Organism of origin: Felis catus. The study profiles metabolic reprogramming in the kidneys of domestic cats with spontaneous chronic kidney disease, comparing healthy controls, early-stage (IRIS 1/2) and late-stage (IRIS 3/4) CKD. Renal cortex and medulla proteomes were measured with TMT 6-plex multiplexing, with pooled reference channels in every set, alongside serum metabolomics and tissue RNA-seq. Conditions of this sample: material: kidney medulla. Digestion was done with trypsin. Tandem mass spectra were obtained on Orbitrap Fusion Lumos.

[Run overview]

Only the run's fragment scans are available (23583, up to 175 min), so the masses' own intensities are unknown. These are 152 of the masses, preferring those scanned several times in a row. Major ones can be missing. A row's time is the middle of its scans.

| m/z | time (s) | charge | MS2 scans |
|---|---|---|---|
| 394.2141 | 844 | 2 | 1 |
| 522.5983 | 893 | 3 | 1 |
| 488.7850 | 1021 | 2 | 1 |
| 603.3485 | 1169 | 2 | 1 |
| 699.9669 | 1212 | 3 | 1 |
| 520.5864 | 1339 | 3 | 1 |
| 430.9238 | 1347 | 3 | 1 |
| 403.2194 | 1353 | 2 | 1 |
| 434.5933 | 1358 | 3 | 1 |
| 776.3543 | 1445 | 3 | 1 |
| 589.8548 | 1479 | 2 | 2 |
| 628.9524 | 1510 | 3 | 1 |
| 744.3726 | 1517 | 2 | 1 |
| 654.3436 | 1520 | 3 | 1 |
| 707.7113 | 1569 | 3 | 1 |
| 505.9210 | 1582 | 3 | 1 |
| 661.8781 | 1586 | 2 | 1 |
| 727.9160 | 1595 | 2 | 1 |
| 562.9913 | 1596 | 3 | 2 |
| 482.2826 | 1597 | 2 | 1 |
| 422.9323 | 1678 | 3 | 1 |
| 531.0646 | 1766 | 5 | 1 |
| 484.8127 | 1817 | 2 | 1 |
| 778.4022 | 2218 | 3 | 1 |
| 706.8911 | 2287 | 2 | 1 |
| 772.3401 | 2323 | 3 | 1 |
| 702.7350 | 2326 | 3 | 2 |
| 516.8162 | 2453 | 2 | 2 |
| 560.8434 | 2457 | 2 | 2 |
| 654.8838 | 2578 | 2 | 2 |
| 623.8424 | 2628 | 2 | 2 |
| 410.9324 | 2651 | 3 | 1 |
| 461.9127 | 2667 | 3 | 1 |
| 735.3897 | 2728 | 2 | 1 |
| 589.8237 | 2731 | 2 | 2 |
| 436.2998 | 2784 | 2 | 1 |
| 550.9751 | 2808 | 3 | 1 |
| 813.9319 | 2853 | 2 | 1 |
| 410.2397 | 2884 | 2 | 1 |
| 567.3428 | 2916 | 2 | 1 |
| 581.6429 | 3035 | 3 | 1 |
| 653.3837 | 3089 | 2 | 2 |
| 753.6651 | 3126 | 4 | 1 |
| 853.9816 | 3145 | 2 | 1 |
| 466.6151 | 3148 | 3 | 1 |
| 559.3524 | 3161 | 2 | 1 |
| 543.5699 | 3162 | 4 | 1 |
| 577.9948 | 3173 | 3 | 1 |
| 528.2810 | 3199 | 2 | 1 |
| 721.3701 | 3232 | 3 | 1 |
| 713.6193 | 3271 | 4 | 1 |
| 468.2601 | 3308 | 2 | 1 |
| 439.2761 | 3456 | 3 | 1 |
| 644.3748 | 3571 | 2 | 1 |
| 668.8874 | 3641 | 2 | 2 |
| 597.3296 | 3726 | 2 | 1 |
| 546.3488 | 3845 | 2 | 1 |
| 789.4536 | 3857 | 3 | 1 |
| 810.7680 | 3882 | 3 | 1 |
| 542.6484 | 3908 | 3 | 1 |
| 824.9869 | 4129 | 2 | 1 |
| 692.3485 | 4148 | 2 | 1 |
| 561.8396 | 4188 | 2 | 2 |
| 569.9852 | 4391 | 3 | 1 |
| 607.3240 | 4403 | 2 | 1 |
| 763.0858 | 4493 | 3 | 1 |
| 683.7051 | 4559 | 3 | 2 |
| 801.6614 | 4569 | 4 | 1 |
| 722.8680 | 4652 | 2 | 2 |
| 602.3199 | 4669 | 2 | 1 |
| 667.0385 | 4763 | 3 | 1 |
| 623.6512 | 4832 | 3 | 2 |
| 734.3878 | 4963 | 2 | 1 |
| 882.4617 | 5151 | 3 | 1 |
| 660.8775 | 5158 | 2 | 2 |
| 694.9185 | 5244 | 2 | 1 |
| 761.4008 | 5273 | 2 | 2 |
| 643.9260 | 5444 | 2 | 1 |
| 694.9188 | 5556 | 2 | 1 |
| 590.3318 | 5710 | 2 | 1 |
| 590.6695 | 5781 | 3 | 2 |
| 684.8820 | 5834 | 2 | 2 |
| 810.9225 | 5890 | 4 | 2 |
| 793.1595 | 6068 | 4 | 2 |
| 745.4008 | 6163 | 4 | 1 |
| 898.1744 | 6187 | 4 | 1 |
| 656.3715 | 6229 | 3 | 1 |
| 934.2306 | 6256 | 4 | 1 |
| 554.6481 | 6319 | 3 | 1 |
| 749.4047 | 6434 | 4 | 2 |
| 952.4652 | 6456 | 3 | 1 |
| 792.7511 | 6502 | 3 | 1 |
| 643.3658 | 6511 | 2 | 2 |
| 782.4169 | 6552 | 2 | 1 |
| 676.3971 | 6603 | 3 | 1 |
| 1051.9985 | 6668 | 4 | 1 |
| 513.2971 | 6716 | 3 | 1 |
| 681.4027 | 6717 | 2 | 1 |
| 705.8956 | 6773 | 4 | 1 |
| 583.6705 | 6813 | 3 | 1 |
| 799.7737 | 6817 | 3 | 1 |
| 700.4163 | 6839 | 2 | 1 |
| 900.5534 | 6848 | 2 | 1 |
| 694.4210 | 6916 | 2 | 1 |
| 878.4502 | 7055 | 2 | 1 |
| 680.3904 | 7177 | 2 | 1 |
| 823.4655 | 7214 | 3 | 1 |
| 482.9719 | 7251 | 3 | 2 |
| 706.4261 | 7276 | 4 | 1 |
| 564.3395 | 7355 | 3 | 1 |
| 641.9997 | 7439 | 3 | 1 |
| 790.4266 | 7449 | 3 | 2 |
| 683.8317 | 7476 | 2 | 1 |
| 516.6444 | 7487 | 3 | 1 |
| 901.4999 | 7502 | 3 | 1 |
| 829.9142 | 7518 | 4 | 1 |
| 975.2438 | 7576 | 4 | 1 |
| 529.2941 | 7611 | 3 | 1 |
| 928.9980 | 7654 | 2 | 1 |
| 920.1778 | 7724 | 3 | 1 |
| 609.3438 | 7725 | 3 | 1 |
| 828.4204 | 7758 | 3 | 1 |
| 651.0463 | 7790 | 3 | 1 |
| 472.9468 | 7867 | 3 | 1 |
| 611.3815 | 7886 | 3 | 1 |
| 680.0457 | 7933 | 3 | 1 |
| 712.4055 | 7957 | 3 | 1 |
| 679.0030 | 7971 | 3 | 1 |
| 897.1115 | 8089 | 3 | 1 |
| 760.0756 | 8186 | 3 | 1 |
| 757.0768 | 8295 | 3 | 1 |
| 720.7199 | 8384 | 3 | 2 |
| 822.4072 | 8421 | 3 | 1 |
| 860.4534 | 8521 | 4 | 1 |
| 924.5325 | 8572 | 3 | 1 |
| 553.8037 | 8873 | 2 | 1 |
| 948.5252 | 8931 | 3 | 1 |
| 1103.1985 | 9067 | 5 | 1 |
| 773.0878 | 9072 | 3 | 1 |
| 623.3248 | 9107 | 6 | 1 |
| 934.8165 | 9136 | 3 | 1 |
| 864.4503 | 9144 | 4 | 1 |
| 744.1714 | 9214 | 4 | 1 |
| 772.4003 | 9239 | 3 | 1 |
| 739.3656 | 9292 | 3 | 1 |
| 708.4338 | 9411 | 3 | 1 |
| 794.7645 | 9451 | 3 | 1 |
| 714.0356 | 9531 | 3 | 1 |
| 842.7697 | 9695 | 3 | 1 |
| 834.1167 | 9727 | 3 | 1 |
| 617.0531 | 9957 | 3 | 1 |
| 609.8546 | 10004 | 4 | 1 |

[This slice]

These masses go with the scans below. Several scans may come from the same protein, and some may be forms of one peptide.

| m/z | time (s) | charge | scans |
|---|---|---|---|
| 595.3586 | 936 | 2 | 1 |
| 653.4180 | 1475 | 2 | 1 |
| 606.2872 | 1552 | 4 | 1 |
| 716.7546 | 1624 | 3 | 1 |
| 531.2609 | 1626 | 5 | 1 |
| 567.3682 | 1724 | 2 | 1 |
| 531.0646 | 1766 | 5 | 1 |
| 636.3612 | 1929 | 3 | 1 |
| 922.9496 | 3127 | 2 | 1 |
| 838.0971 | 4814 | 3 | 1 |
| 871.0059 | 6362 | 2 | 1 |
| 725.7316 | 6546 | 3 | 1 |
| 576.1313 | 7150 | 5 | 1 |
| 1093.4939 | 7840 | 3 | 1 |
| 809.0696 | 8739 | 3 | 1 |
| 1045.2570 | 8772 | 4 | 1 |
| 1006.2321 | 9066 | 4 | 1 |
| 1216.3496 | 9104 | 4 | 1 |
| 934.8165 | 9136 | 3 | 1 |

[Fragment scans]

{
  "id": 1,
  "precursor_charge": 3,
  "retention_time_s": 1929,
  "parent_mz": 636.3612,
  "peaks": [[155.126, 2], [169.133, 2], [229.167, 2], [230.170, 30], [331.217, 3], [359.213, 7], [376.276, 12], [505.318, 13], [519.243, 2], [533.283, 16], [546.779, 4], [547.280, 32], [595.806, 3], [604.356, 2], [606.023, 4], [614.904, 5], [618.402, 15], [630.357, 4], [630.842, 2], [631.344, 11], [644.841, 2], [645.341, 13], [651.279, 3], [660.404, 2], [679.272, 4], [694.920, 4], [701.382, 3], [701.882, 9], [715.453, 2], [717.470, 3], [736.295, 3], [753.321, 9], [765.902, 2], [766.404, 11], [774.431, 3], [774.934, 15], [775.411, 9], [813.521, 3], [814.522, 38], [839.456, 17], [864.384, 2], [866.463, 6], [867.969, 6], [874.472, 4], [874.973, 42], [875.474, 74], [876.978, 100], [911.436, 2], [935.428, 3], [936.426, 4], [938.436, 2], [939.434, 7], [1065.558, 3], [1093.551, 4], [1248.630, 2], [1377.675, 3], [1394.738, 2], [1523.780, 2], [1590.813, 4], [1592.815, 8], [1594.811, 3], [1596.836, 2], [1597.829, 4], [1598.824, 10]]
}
Annotation:
y5 814.522
b5^2+ 547.280
intact tag 230.170
y9^2+ 774.934
y3 618.402
b7^2+ 645.341
y2 505.318
y1 376.276
b9^2+ 766.404
b8^2+ 701.882
b1 359.213
y7^2+ 614.904
y8^2+ 694.920
prec-18^3+ 630.357
b3 679.272
b5 1093.551
a3 651.279
a1 331.217
y4 717.470
b4 736.295
b6^2+ 595.806
a5 1065.558
b2 519.243
Proposed peptide: [TMT6plex]-EC[Carbamidomethyl]C[Carbamidomethyl]GK[TMT6plex]PVLEK[TMT6plex]
Assignment confidence: 99%
Source protein: Albumin (ALB, P49064)

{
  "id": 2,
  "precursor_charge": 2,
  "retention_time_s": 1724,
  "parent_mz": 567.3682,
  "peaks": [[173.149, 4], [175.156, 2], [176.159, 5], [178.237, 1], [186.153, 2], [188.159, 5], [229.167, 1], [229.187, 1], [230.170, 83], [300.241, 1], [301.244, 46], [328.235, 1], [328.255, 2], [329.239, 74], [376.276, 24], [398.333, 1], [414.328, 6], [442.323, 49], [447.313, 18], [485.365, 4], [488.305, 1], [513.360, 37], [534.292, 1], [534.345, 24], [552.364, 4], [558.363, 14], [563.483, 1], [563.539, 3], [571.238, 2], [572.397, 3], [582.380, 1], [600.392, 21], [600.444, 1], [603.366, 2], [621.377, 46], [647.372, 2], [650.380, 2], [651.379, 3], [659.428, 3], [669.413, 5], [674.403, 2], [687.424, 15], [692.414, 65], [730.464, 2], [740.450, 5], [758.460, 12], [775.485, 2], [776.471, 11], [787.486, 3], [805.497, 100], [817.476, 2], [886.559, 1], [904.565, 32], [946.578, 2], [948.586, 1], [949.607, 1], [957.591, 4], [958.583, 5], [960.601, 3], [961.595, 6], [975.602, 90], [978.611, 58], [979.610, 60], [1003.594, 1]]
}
Annotation:
y6 805.497
intact tag 230.170
b1 329.239
y5 692.414
b2 442.323
a1 301.244
y4 621.377
b3 513.360
y1 376.276
y3 534.345
b4 600.392
y2 447.313
b5 687.424
prec-18^2+ 558.363
b6 758.460
a2 414.328
b5-18 669.413
b6-18 740.450
a3 485.365
y6-18 787.486
a4 572.397
a5 659.428
y5-18 674.403
a6 730.464
y4-18 603.366
b4-18 582.380
Proposed peptide: [TMT6plex]-VLASSAK[TMT6plex]
Assignment confidence: 99%
Source protein: Albumin (ALB, P49064)

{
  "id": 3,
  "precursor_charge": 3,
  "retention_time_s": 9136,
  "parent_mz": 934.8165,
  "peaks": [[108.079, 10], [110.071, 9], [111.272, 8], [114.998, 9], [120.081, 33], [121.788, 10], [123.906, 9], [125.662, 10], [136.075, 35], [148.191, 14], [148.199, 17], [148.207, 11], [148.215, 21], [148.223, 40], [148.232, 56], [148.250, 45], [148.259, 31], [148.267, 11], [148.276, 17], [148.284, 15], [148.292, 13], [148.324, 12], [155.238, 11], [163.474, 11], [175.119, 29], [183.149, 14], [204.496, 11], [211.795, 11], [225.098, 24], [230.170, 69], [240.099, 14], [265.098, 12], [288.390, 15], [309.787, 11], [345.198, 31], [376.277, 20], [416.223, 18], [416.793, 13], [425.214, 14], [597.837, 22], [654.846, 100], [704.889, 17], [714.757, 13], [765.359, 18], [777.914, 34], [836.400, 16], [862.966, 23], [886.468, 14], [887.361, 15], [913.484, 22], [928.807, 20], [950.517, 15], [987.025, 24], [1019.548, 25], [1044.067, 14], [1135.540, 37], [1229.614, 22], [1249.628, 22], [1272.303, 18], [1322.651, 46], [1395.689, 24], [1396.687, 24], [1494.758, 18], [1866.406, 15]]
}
Annotation:
b7^2+ 654.846
intact tag 230.170
y9 1135.540
immonium Y 136.075
b9^2+ 777.914
immonium F 120.081
b1 345.198
y1 175.119
y15^2+ 1019.548
y11 1395.689
y11 13C 1396.687
b13^2+ 987.025
b11^2+ 862.966
y18^2+ 1229.614
b12^2+ 913.484
prec-18^3+ 928.807
b4 765.359
y12 1494.758
b5 836.400
y3 425.214
Proposed peptide: [TMT6plex]-N[Deamidated]YQEAK[TMT6plex]DVFLGTFLYEYSR
Assignment confidence: 99%
Source protein: Albumin (ALB, P49064)

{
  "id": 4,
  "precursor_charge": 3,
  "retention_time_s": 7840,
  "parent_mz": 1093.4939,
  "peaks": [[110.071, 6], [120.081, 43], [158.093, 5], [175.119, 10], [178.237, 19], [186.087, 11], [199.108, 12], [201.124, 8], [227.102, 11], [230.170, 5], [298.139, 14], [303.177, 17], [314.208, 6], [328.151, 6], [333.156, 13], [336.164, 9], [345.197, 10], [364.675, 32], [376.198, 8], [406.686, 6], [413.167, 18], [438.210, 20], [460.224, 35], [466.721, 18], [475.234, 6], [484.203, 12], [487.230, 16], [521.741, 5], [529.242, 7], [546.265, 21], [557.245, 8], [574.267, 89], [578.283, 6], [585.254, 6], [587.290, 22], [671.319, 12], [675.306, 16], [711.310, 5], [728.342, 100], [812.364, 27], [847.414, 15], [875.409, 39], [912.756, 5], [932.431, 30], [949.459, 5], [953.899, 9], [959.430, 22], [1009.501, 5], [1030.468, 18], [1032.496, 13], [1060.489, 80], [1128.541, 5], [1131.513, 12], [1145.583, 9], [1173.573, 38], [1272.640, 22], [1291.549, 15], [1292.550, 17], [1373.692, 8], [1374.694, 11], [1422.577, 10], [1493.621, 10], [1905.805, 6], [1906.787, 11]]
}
Annotation:
b5 728.342
b3 574.267
b8 1060.489
immonium F 120.081
b6 875.409
b9 1173.573
b2 460.224
b7 932.431
y6 812.364
y7 959.430
b10 1272.640
y4 546.265
y8 1030.468
int. PEAD 413.167
y10 13C 1292.550
y2 303.177
int. PGFGQ 487.230
y5 675.306
a6 847.414
y10 1291.549
int. PEA 298.139
int. FGQ 333.156
a8 1032.496
y9 1131.513
int. PEADA 484.203
int. TP 199.108
b4 671.319
int. GQ 186.087
int. PE 227.102
b11 13C 1374.694
y12 1493.621
y11 1422.577
b1 345.197
y1 175.119
a9 1145.583
b11 1373.692
b3-17 557.245
int. VT 201.124
int. LVT 314.208
int. TPE 328.151
y6^2+ 406.686
immonium H 110.071
intact tag 230.170
b5-17 711.310
y1-17 158.093
Proposed peptide: [TMT6plex]-DDNPGFGQLVTPEADAMC[Carbamidomethyl]TAFHENEQR
Assignment confidence: 99%
Source protein: Albumin (ALB, P49064)

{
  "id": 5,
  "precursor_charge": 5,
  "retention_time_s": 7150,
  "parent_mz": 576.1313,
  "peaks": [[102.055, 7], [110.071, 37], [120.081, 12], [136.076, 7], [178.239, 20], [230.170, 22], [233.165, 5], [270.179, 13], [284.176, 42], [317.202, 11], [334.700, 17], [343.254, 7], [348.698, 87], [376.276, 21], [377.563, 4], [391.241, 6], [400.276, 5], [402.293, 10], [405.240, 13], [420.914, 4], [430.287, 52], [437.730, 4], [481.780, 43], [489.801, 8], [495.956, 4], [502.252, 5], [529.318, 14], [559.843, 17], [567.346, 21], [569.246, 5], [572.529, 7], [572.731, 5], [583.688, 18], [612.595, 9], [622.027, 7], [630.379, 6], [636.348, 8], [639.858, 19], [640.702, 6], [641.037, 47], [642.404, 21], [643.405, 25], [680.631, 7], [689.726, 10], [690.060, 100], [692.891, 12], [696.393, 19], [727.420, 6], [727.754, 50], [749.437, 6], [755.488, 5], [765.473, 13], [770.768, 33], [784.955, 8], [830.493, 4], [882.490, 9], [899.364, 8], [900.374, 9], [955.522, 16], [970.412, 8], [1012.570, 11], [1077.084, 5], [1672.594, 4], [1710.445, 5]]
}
Annotation:
y14^3+ 690.060
b4^2+ 348.698
b2 430.287
y15^3+ 727.754
y13^3+ 641.037
b3^2+ 284.176
immonium H 110.071
y16^3+ 770.768
intact tag 230.170
y1 376.276
b3 567.346
y9^2+ 639.858
b4 696.393
y11^3+ 583.688
y8^2+ 559.843
b5^2+ 405.240
immonium F 120.081
b1 317.202
a2 402.293
immonium E 102.055
y12^3+ 622.027
prec-18^5+ 572.529
y3-17 630.379
prec-17^5+ 572.731
b9^3+ 495.956
y5-17 830.493
Proposed peptide: [TMT6plex]-SLHELFGDK[TMT6plex]LC[Carbamidomethyl]TVASLRDK[TMT6plex]
Assignment confidence: 99%
Source protein: a variant or close relative of Albumin (ALB, P49064)

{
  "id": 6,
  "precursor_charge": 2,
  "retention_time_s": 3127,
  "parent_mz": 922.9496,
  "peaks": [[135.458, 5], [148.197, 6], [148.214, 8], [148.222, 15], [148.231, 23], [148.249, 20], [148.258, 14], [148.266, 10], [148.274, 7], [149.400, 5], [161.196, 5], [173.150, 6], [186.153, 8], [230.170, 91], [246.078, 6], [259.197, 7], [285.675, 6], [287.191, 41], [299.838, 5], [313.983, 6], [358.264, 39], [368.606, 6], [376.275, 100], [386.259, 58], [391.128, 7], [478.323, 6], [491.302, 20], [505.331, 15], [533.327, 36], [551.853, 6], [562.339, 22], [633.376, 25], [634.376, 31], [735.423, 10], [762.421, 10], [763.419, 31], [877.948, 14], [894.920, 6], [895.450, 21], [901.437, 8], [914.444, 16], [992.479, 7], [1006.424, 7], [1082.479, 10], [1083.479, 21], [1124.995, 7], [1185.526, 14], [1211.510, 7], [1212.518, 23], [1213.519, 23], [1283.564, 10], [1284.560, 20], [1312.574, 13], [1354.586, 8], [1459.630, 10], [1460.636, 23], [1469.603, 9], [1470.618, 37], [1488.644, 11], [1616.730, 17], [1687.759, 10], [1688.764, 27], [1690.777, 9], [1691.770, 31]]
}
Annotation:
y1 376.275
intact tag 230.170
b2 386.259
b1 287.191
a2 358.264
b3 533.327
b5 763.419
b4 634.376
y4 633.376
b8 13C 1213.519
b8 1212.518
y3 562.339
b7 1083.479
y2 491.302
a3 505.331
y9 1312.574
y5 762.421
y7 1082.479
y10 1459.630
a5 735.423
b9 1283.564
b10 1354.586
int. TEC[Carbamidomethyl] 391.128
a1 259.197
Proposed peptide: [TMT6plex]-GVFTEC[Carbamidomethyl]C[Carbamidomethyl]EAADK[TMT6plex]
Assignment confidence: 99%
Source protein: Albumin (ALB, P49064)

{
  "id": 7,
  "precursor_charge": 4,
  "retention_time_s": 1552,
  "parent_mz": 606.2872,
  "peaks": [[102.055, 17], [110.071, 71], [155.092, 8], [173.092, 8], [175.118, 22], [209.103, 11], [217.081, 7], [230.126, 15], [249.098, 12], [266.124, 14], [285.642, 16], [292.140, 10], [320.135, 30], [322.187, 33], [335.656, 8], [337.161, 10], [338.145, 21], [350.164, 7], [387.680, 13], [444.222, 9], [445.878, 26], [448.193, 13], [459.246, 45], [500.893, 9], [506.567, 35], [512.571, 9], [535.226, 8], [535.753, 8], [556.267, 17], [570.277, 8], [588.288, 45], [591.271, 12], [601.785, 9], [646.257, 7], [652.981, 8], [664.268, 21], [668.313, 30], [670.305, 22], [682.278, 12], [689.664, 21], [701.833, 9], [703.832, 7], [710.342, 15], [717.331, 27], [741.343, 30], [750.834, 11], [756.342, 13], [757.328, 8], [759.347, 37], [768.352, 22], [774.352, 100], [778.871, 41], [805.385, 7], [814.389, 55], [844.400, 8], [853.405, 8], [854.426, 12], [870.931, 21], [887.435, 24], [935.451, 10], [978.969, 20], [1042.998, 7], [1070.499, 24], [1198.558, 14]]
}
Annotation:
y6 774.352
immonium H 110.071
y13^2+ 814.389
y4 588.288
y3 459.246
y12^2+ 778.871
b13-18^2+ 759.347
y2 322.187
b3-18 320.135
y5 717.331
y7 887.435
y1 175.118
b13^2+ 768.352
b3 338.145
y14^2+ 870.931
b6-18 664.268
y16^2+ 978.969
a1 102.055
y18^4+ 556.267
y4-18^2+ 285.642
y11^2+ 710.342
y3^2+ 230.126
int. HQ 266.124
y6-18 756.342
b4-18 448.193
y6^2+ 387.680
b6 682.278
int. AH 209.103
y15^2+ 935.451
int. AHQ 337.161
b12-18^2+ 701.833
y7^2+ 444.222
b13^3+ 512.571
prec-18^4+ 601.785
b15^2+ 853.405
y6-17 757.328
y4-18 570.277
b15-18^2+ 844.400
b5-18 535.226
y16^3+ 652.981
a2 173.092
y13-18^2+ 805.385
y5-18^2+ 350.164
y17^2+ 1042.998
int. SE 217.081
Proposed peptide: EAHQSEIAHRFNDLGEEHFR
Assignment confidence: 99%
Source protein: Albumin (ALB, P49064)

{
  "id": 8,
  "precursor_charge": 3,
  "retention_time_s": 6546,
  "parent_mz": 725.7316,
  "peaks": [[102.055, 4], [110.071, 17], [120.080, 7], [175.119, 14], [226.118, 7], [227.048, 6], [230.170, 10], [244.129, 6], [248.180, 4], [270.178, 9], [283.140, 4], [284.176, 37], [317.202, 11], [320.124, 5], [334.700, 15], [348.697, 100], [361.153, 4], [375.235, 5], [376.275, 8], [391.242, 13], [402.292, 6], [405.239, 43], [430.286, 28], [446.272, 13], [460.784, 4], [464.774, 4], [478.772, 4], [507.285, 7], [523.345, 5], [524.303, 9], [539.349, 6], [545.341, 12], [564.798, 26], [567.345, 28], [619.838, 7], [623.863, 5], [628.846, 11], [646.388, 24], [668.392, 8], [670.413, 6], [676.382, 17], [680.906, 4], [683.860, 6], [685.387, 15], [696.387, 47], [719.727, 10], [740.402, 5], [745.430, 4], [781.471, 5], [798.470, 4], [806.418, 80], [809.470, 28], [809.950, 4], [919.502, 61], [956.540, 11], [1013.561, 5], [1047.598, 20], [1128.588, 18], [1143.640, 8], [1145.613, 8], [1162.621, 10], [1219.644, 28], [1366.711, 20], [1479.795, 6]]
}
Annotation:
y7 806.418
y8 919.502
y6 646.388
immonium H 110.071
b10-18^2+ 676.382
b10^2+ 685.387
y1 175.119
y4 446.272
y5 545.341
b9^2+ 628.846
prec-18^3+ 719.727
intact tag 230.170
b9-18^2+ 619.838
immonium F 120.080
y3 375.235
int. FGD 320.124
immonium E 102.055
int. C[Carbamidomethyl]TV 361.153
Proposed peptide: SLHELFGDK[TMT6plex]LC[Carbamidomethyl]TVASLR
Assignment confidence: 99%
Source protein: a variant or close relative of Albumin (ALB, P49064)

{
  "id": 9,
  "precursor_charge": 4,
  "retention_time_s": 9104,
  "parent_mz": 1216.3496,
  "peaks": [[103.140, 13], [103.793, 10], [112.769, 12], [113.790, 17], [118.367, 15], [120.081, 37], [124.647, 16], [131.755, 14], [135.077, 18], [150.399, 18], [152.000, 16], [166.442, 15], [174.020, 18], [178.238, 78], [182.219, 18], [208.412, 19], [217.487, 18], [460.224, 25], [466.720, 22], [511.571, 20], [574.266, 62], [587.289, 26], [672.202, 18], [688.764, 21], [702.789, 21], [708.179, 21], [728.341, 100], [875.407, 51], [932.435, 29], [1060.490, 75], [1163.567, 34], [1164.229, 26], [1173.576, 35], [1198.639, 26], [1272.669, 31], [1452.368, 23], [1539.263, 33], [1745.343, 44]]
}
Annotation:
b5 728.341
b8 1060.490
b3 574.266
b6 875.407
immonium F 120.081
b9 1173.576
y27^3+ 1163.567
b7 932.435
b2 460.224
Proposed peptide: [TMT6plex]-DDNPGFGQLVTPEADAMC[Carbamidomethyl]TAFHENEQRFLGK[TMT6plex]YLYEIAR picked at isotope +1
Assignment confidence: 35%
Runners-up: [TMT6plex]-DDNPGFGQLVTPEADAMC[Carbamidomethyl]TAFHEN[Deamidated]EQRFLGK[TMT6plex]YLYEIAR 20%; [TMT6plex]-DDNPGFGQLVTPEADAMC[Carbamidomethyl]TAFHENEQ[Deamidated]RFLGK[TMT6plex]YLYEIAR 5%
Deamidation and a 13C precursor both add about 1 Da.
Source protein: Albumin (ALB, P49064), if the peptide is right

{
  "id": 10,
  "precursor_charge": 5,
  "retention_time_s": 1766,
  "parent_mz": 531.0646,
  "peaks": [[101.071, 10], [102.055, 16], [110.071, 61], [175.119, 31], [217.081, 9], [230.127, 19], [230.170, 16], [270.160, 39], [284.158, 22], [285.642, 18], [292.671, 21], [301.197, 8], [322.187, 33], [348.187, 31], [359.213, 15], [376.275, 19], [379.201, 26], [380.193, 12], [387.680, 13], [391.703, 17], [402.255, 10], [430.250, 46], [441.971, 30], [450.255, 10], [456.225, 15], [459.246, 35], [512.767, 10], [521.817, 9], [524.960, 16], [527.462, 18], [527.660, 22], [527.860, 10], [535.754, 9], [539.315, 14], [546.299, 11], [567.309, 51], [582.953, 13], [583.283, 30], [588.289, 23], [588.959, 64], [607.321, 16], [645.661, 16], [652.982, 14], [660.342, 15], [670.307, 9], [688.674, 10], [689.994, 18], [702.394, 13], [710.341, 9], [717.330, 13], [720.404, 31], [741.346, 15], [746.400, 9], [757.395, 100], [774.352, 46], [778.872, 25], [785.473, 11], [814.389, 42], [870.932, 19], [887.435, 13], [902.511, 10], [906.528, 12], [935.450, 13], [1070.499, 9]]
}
Compared with scan 7, this peptide measures about 229.17 Da heavier. Recurring here: that scan's y6^2+, y7, y11^2+, y12^2+, y13^2+, y14^2+, y15^2+ and y16^3+. Moved by the same mass, divided by the ion's charge: scan 7's b3 to 567.309, b13^3+ to 588.959.
Annotation:
b13^3+ 588.959
immonium H 110.071
b3 567.309
y6 774.352
b2 430.250
y13^2+ 814.389
y3 459.246
y2 322.187
y1 175.119
b4^2+ 348.187
y12^2+ 778.872
y4 588.289
prec-17^5+ 527.660
b3^2+ 284.158
y3^2+ 230.127
y14^2+ 870.932
prec-18^5+ 527.462
y4-18^2+ 285.642
b5^2+ 391.703
immonium E 102.055
b15^3+ 645.661
intact tag 230.170
b6^2+ 456.225
b1 359.213
y16^3+ 652.982
a3 539.315
y15^2+ 935.450
y6^2+ 387.680
y7 887.435
y5 717.330
a2 402.255
immonium Q 101.071
prec-17^5+ 13C 527.860
b7^2+ 512.767
b16^3+ 688.674
y11^2+ 710.341
int. SE 217.081
Proposed peptide: [TMT6plex]-EAHQSEIAHRFNDLGEEHFR
Assignment confidence: 99%
Source protein: Albumin (ALB, P49064)

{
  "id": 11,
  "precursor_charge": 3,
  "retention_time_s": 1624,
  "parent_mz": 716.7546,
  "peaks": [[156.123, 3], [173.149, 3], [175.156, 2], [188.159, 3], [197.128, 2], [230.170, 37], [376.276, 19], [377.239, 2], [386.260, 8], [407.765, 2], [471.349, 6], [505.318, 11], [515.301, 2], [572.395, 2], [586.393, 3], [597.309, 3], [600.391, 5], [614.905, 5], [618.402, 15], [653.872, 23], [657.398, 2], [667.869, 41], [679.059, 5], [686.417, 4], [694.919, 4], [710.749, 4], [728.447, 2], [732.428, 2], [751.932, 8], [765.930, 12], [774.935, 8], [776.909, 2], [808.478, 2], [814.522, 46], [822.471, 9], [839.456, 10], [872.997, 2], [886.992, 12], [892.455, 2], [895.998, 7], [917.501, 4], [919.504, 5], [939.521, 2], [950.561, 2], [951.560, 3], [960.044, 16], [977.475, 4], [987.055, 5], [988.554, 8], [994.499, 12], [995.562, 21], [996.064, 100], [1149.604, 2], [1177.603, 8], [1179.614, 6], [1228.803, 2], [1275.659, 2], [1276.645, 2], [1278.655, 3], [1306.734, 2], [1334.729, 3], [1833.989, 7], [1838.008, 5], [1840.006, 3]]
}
Compared with scan 1, this peptide measures about 241.18 Da heavier. Shared peaks include scan 1's y1, y2, y3, y5, y7^2+, y8^2+ and y9^2+. Shifted by that mass, divided by the ion's charge: scan 1's b1 to 600.391 (b3 here), b4 to 977.475 (b6 here), b5 to 1334.729 (b7 here), b5^2+ to 667.869 (b7^2+ here), b7^2+ to 765.930 (b9^2+ here).
Annotation:
y5 814.522
b7^2+ 667.869
intact tag 230.170
y1 376.276
y3 618.402
b11^2+ 886.992
b9^2+ 765.930
y2 505.318
y10^2+ 839.456
b10^2+ 822.471
y9^2+ 774.935
b2 471.349
b3 600.391
y7^2+ 614.905
y11^3+ 679.059
y8^2+ 694.919
b6 977.475
prec-18^3+ 710.749
y6^2+ 586.393
b7 1334.729
y7 1228.803
int. PV 197.128
a7 1306.734
y5^2+ 407.765
a3 572.395
Proposed peptide: LK[TMT6plex]EC[Carbamidomethyl]C[Carbamidomethyl]GK[TMT6plex]PVLEK[TMT6plex]
Assignment confidence: 99%
Source protein: Albumin (ALB, P49064)

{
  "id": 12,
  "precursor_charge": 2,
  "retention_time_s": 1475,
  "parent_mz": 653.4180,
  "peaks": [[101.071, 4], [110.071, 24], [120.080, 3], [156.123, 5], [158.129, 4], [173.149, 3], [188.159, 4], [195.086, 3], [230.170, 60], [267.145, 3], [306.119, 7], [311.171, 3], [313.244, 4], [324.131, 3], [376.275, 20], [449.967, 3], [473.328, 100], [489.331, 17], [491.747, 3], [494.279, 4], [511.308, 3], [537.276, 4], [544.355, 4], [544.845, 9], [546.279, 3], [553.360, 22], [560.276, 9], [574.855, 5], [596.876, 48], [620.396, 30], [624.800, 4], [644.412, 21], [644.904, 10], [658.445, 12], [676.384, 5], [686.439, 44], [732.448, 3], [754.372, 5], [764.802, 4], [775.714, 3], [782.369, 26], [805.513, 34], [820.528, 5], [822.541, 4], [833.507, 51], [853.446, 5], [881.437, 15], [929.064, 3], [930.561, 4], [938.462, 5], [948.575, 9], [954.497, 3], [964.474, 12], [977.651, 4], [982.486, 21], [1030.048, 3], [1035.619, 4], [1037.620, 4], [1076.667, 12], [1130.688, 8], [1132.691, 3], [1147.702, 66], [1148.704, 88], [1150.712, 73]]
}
Annotation:
y2 473.328
intact tag 230.170
b5 833.507
y6^2+ 596.876
b4 686.439
a5 805.513
y3 620.396
y5^2+ 553.360
prec-18^2+ 644.412
y1 376.275
y4^2+ 489.331
a4 658.445
prec-17^2+ 644.904
y5-17^2+ 544.845
b6 930.561
immonium Q 101.071
y4 977.651
immonium F 120.080
b3-18 311.171
Proposed peptide: LSQK[TMT6plex]FPK[TMT6plex]
Assignment confidence: 99%
Source protein: Albumin (ALB, P49064)

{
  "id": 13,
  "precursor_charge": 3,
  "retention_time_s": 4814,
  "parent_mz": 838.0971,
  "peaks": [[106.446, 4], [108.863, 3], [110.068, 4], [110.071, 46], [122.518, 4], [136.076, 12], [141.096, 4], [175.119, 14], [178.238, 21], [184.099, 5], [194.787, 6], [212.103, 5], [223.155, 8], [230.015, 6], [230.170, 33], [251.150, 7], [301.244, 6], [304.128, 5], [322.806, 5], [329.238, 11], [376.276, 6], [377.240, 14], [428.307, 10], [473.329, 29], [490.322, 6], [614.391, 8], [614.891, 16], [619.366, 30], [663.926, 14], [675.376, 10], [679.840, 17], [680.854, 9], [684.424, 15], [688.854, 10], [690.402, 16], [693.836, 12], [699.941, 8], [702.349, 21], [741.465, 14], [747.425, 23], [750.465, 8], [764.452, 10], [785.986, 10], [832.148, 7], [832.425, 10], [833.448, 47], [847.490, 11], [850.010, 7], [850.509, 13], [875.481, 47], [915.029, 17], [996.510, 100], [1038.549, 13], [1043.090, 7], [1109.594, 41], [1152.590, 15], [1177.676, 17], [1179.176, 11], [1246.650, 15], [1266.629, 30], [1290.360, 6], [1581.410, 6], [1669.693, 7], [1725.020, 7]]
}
Annotation:
y9 996.510
b6 875.481
y8 833.448
immonium H 110.071
y10 1109.594
intact tag 230.170
b9 1266.629
b3 619.366
b5 747.425
b10^2+ 702.349
b4 690.402
y11 1246.650
b8 1152.590
y1 175.119
b1 377.240
b7 1038.549
b10-17^2+ 693.836
immonium Y 136.076
a6 847.490
prec-17^3+ 832.425
y6 675.376
y12^2+ 680.854
int. HL-28 223.155
int. HL 251.150
b2 490.322
Proposed peptide: [TMT6plex]-FIEAGQYNNHLYGTSVQSVR
Assignment confidence: 99%
Source protein: Disks large homolog 1 (DLG1, A0ABI7X870)

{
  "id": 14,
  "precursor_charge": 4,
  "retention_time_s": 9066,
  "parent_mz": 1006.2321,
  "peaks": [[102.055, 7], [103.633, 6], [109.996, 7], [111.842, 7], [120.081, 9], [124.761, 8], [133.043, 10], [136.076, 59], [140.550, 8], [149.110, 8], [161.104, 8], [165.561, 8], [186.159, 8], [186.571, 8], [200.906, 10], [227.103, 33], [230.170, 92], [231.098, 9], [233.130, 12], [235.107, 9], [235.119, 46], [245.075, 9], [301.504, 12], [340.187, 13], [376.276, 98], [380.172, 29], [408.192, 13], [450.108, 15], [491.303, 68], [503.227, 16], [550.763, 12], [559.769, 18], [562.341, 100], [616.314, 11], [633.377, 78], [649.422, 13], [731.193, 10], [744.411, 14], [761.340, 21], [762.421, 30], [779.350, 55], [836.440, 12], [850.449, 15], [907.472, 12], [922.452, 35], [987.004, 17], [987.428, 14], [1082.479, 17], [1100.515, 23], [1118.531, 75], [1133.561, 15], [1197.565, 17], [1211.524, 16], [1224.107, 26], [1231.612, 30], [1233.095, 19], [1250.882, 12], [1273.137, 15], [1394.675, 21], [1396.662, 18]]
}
Against scan 6, the neutral mass is about 2177.01 Da heavier. The peaks in common include scan 6's y1, y2, y3, y4, y5 and y7.
Annotation:
y3 562.341
y1 376.276
intact tag 230.170
y4 633.377
b9 1118.531
y2 491.303
immonium Y 136.076
b6 779.350
b2 235.119
y6 922.452
int. PE 227.103
y5 762.421
b10 1231.612
b3-18 380.172
b18-17^2+ 1224.107
b9-18 1100.515
b6-18 761.340
b11 1394.675
y17^2+ 1233.095
b9^2+ 559.769
y7 1082.479
y13^2+ 987.004
y16^2+ 1197.565
b8^2+ 503.227
y8 1211.524
int. EC[Carbamidomethyl]C[Carbamidomethyl] 450.108
b19-18^2+ 1273.137
y5-18 744.411
b8-18 987.428
int. PYF 408.192
int. PEL 340.187
b9-18^2+ 550.763
b10^2+ 616.314
immonium C(cam) 133.043
immonium F 120.081
int. YA 235.107
int. TE 231.098
immonium E 102.055
Proposed peptide: HPYFYAPELLYYAEEYK[TMT6plex]GVFTEC[Carbamidomethyl]C[Carbamidomethyl]EAADK[TMT6plex]
Assignment confidence: 99%
Source protein: Albumin (ALB, P49064)

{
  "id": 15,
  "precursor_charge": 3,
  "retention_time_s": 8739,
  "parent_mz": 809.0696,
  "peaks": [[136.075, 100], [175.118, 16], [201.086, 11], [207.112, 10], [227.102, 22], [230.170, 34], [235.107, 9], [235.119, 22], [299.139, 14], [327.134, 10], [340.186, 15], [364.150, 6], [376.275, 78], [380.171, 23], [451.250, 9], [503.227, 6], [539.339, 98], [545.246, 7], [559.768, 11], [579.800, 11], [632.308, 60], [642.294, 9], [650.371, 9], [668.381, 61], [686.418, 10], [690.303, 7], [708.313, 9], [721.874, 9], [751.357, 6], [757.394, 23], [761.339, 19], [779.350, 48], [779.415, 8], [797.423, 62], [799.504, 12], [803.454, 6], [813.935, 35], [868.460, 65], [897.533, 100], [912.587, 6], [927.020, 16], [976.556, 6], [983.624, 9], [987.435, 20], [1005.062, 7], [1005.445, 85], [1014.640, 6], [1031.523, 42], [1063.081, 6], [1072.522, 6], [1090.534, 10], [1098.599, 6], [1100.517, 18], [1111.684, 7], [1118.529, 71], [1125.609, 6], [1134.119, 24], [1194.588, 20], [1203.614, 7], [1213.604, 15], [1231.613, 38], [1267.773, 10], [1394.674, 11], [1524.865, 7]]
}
Against scan 14, the neutral mass is about 1596.71 Da lighter. The peaks in common include scan 14's b2, b6, b8^2+, b9, b9^2+, b10, b11 and y1.
Annotation:
immonium Y 136.075
y2 539.339
b8 1005.445
y1 376.275
b9 1118.529
y5 868.460
y4 797.423
y3 668.381
b6 779.350
y6 1031.523
b10 1231.613
intact tag 230.170
b3-18 380.171
int. PE 227.102
b2 235.119
y7 1194.588
b8-18 987.435
b6-18 761.339
b9-18 1100.517
int. PEL 340.186
b10-18 1213.604
int. YY-28 299.139
int. AE 201.086
b9^2+ 559.768
b11 1394.674
int. YY 327.134
int. YA-28 207.112
a9 1090.534
b5 708.313
y3-18 650.371
int. YA 235.107
int. PYFYA 642.294
y4-18 779.415
a10 1203.614
b4 545.246
b5-18 690.303
a6 751.357
b8^2+ 503.227
int. YAE 364.150
Proposed peptide: HPYFYAPELLYYAEEYK[TMT6plex]
Assignment confidence: 99%
Source protein: Albumin (ALB, P49064)

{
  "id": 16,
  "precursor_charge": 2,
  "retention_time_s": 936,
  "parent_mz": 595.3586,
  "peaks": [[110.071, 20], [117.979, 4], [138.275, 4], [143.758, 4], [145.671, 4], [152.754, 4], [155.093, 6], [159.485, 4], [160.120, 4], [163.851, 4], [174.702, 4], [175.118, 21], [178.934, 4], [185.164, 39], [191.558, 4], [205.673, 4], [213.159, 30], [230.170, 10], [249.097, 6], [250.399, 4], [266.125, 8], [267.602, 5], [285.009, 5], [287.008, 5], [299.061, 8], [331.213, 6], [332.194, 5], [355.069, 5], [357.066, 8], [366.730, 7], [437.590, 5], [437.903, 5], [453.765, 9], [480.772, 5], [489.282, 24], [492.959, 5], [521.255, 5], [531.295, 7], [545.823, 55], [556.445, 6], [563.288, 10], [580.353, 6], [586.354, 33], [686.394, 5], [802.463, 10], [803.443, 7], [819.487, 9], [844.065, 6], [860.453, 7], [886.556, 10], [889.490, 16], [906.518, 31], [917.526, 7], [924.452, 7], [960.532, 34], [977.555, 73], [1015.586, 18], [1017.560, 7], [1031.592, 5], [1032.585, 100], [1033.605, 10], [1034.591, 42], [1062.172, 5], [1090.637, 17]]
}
Annotation:
y7 977.555
y8^2+ 545.823
a2 185.164
y7-17 960.532
prec-18^2+ 586.354
y6 906.518
b2 213.159
y7^2+ 489.282
y1 175.118
y8 1090.637
y6-17 889.490
b7 886.556
intact tag 230.170
y5-17 802.463
y5 819.487
y6^2+ 453.765
y4^2+ 366.730
y7-17^2+ 480.772
Proposed peptide: VLASSAK[TMT6plex]ER
Assignment confidence: 99%
Source protein: Albumin (ALB, P49064)

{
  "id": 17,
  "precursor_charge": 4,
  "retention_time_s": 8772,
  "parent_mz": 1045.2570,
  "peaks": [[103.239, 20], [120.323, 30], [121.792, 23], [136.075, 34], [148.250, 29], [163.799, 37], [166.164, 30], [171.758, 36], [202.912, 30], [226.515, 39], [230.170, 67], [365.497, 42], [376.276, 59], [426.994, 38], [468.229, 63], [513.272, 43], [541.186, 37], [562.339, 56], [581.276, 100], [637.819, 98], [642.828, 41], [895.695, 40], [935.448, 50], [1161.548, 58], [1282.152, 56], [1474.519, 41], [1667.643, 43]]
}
Relative to scan 14, the neutral mass is about 156.10 Da heavier. The peaks in common include scan 14's y1 and y3. Shifted by that mass, divided by the ion's charge: that scan's b6 to 935.448 (b7 here), b8^2+ to 581.276 (b9^2+ here), b9^2+ to 637.819 (b10^2+ here).
Annotation:
b9^2+ 581.276
b10^2+ 637.819
intact tag 230.170
b7^2+ 468.229
y1 376.276
b9 1161.548
y3 562.339
b18^2+ 1282.152
b7 935.448
immonium Y 136.075
Proposed peptide: RHPYFYAPELLYYAEEYK[TMT6plex]GVFTEC[Carbamidomethyl]C[Carbamidomethyl]EAADK[TMT6plex]
Assignment confidence: 60%
Source protein: Albumin (ALB, P49064), if the peptide is right

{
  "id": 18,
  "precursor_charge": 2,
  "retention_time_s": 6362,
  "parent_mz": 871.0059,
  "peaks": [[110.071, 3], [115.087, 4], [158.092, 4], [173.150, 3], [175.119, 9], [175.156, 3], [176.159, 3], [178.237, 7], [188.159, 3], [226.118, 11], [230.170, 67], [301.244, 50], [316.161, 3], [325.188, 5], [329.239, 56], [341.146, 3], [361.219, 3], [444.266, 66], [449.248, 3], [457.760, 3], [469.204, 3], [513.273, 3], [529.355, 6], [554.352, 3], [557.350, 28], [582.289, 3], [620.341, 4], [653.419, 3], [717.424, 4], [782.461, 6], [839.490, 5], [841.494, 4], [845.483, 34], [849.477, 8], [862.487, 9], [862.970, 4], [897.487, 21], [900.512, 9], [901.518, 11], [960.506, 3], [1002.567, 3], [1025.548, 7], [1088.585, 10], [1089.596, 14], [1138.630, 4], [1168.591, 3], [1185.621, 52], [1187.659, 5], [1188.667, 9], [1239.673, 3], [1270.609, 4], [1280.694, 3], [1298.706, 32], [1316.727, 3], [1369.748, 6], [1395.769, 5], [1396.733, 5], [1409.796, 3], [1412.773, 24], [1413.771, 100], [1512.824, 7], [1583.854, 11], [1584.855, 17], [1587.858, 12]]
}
Annotation:
intact tag 230.170
b1 329.239
a1 301.244
y12-17 1298.706
y13 1412.773
y10 13C 1089.596
y10 1088.585
y1 175.119
y8 900.512
prec-17^2+ 862.487
int. PQV 325.188
y11 1187.659
b6 841.494
y1-17 158.092
y3 361.219
b3 554.352
b4 653.419
Proposed peptide: [TMT6plex]-VPQVSTPTLVEVSR
Assignment confidence: 90%
Source protein: Albumin (ALB, P49064)
Likely interfering peptide: [TMT6plex]-VDLPQDQLTAVTGR, charge 2, m/z 871.49; its peaks: b2 444.266, b3 557.350, y7 717.424, b5 782.461, y8 845.483, b6 897.487, y9 960.506, b7 1025.548, b8 1138.630, y11 1185.621, b9 1239.673

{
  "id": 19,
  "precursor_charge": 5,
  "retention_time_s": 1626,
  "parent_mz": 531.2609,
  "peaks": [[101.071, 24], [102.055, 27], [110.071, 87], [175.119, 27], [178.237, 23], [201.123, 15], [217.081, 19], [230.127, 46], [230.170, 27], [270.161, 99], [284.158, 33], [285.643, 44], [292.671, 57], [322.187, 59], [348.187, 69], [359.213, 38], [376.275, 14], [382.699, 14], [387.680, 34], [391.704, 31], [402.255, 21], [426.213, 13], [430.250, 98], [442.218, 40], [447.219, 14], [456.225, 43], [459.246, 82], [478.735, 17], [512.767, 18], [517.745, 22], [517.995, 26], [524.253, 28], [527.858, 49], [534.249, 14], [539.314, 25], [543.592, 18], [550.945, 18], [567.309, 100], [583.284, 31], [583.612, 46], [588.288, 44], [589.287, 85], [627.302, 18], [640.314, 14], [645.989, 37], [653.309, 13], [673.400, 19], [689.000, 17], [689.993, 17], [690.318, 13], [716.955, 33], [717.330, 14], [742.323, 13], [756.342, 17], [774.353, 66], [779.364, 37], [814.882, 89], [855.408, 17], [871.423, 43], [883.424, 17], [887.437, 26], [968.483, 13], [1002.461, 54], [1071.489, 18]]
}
Relative to scan 10, the neutral mass is about 0.98 Da heavier. Shared peaks include that scan's y2, y3, y3^2+, y4, y5, y6, y6^2+ and y7. Shifted by that mass, divided by the ion's charge: scan 10's b13^3+ to 589.287, b15^3+ to 645.989, b16^3+ to 689.000, y12^2+ to 779.364, y13^2+ to 814.882.
Annotation:
b3 567.309
b2 430.250
y13^2+ 814.882
immonium H 110.071
b13^3+ 589.287
y3 459.246
b4^2+ 348.187
y6 774.353
y2 322.187
y8 1002.461
prec-17^5+ 527.858
y3^2+ 230.127
y4-18^2+ 285.643
y4 588.288
y14^2+ 871.423
b6^2+ 456.225
y3-17 442.218
b1 359.213
b15^3+ 645.989
y12^2+ 779.364
y6^2+ 387.680
b3^2+ 284.158
b5^2+ 391.704
intact tag 230.170
immonium E 102.055
y1 175.119
y7 887.437
a3 539.314
immonium Q 101.071
a2 402.255
int. SE 217.081
y13^3+ 543.592
b7^2+ 512.767
b12^3+ 550.945
b16^3+ 689.000
y6-18 756.342
b13^2+ 883.424
b6-18^2+ 447.219
y5 717.330
b5-18^2+ 382.699
y16^3+ 653.309
b15^2+ 968.483
Proposed peptide: [TMT6plex]-EAHQSEIAHRFN[Deamidated]DLGEEHFR
Assignment confidence: 90%
Runners-up: [TMT6plex]-EAHQSEIAHR[Deamidated]FNDLGEEHFR 5%
Same sequence; the site is what is uncertain.
Source protein: Albumin (ALB, P49064)

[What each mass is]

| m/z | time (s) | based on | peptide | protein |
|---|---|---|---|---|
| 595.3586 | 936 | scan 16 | VLASSAK[TMT6plex]ER | ALB |
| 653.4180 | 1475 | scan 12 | LSQK[TMT6plex]FPK[TMT6plex] | ALB |
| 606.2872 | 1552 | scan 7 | EAHQSEIAHRFNDLGEEHFR | ALB |
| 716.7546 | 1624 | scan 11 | LK[TMT6plex]EC[Carbamidomethyl]C[Carbamidomethyl]GK[TMT6plex]PVLEK[TMT6plex] | ALB |
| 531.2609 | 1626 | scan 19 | [TMT6plex]-EAHQSEIAHRFN[Deamidated]DLGEEHFR (site uncertain) | ALB |
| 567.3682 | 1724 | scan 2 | [TMT6plex]-VLASSAK[TMT6plex] | ALB |
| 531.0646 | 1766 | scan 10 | [TMT6plex]-EAHQSEIAHRFNDLGEEHFR | ALB |
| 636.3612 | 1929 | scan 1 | [TMT6plex]-EC[Carbamidomethyl]C[Carbamidomethyl]GK[TMT6plex]PVLEK[TMT6plex] | ALB |
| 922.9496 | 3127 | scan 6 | [TMT6plex]-GVFTEC[Carbamidomethyl]C[Carbamidomethyl]EAADK[TMT6plex] | ALB |
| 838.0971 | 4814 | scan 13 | [TMT6plex]-FIEAGQYNNHLYGTSVQSVR | DLG1 |
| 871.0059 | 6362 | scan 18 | [TMT6plex]-VPQVSTPTLVEVSR | ALB |
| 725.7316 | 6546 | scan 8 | SLHELFGDK[TMT6plex]LC[Carbamidomethyl]TVASLR | a variant or close relative of ALB |
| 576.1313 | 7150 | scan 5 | [TMT6plex]-SLHELFGDK[TMT6plex]LC[Carbamidomethyl]TVASLRDK[TMT6plex] | a variant or close relative of ALB |
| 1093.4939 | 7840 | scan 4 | [TMT6plex]-DDNPGFGQLVTPEADAMC[Carbamidomethyl]TAFHENEQR | ALB |
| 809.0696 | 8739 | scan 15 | HPYFYAPELLYYAEEYK[TMT6plex] | ALB |
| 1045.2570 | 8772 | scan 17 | RHPYFYAPELLYYAEEYK[TMT6plex]GVFTEC[Carbamidomethyl]C[Carbamidomethyl]EAADK[TMT6plex] (uncertain) | ALB, if the peptide is right |
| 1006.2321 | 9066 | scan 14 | HPYFYAPELLYYAEEYK[TMT6plex]GVFTEC[Carbamidomethyl]C[Carbamidomethyl]EAADK[TMT6plex] | ALB |
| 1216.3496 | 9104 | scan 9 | [TMT6plex]-DDNPGFGQLVTPEADAMC[Carbamidomethyl]TAFHENEQRFLGK[TMT6plex]YLYEIAR picked at isotope +1 (only a guess) | ALB, if the peptide is right |
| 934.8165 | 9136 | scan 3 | [TMT6plex]-N[Deamidated]YQEAK[TMT6plex]DVFLGTFLYEYSR | ALB |

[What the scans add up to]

- Scans 1, 2, 3, 4, 5, 6, 7, 8, 10, 11, 12, 14, 15, 16, 18 and 19: 14 peptides of Albumin (ALB, P49064) or of its close relatives. Scans 9 and 17 may belong here too.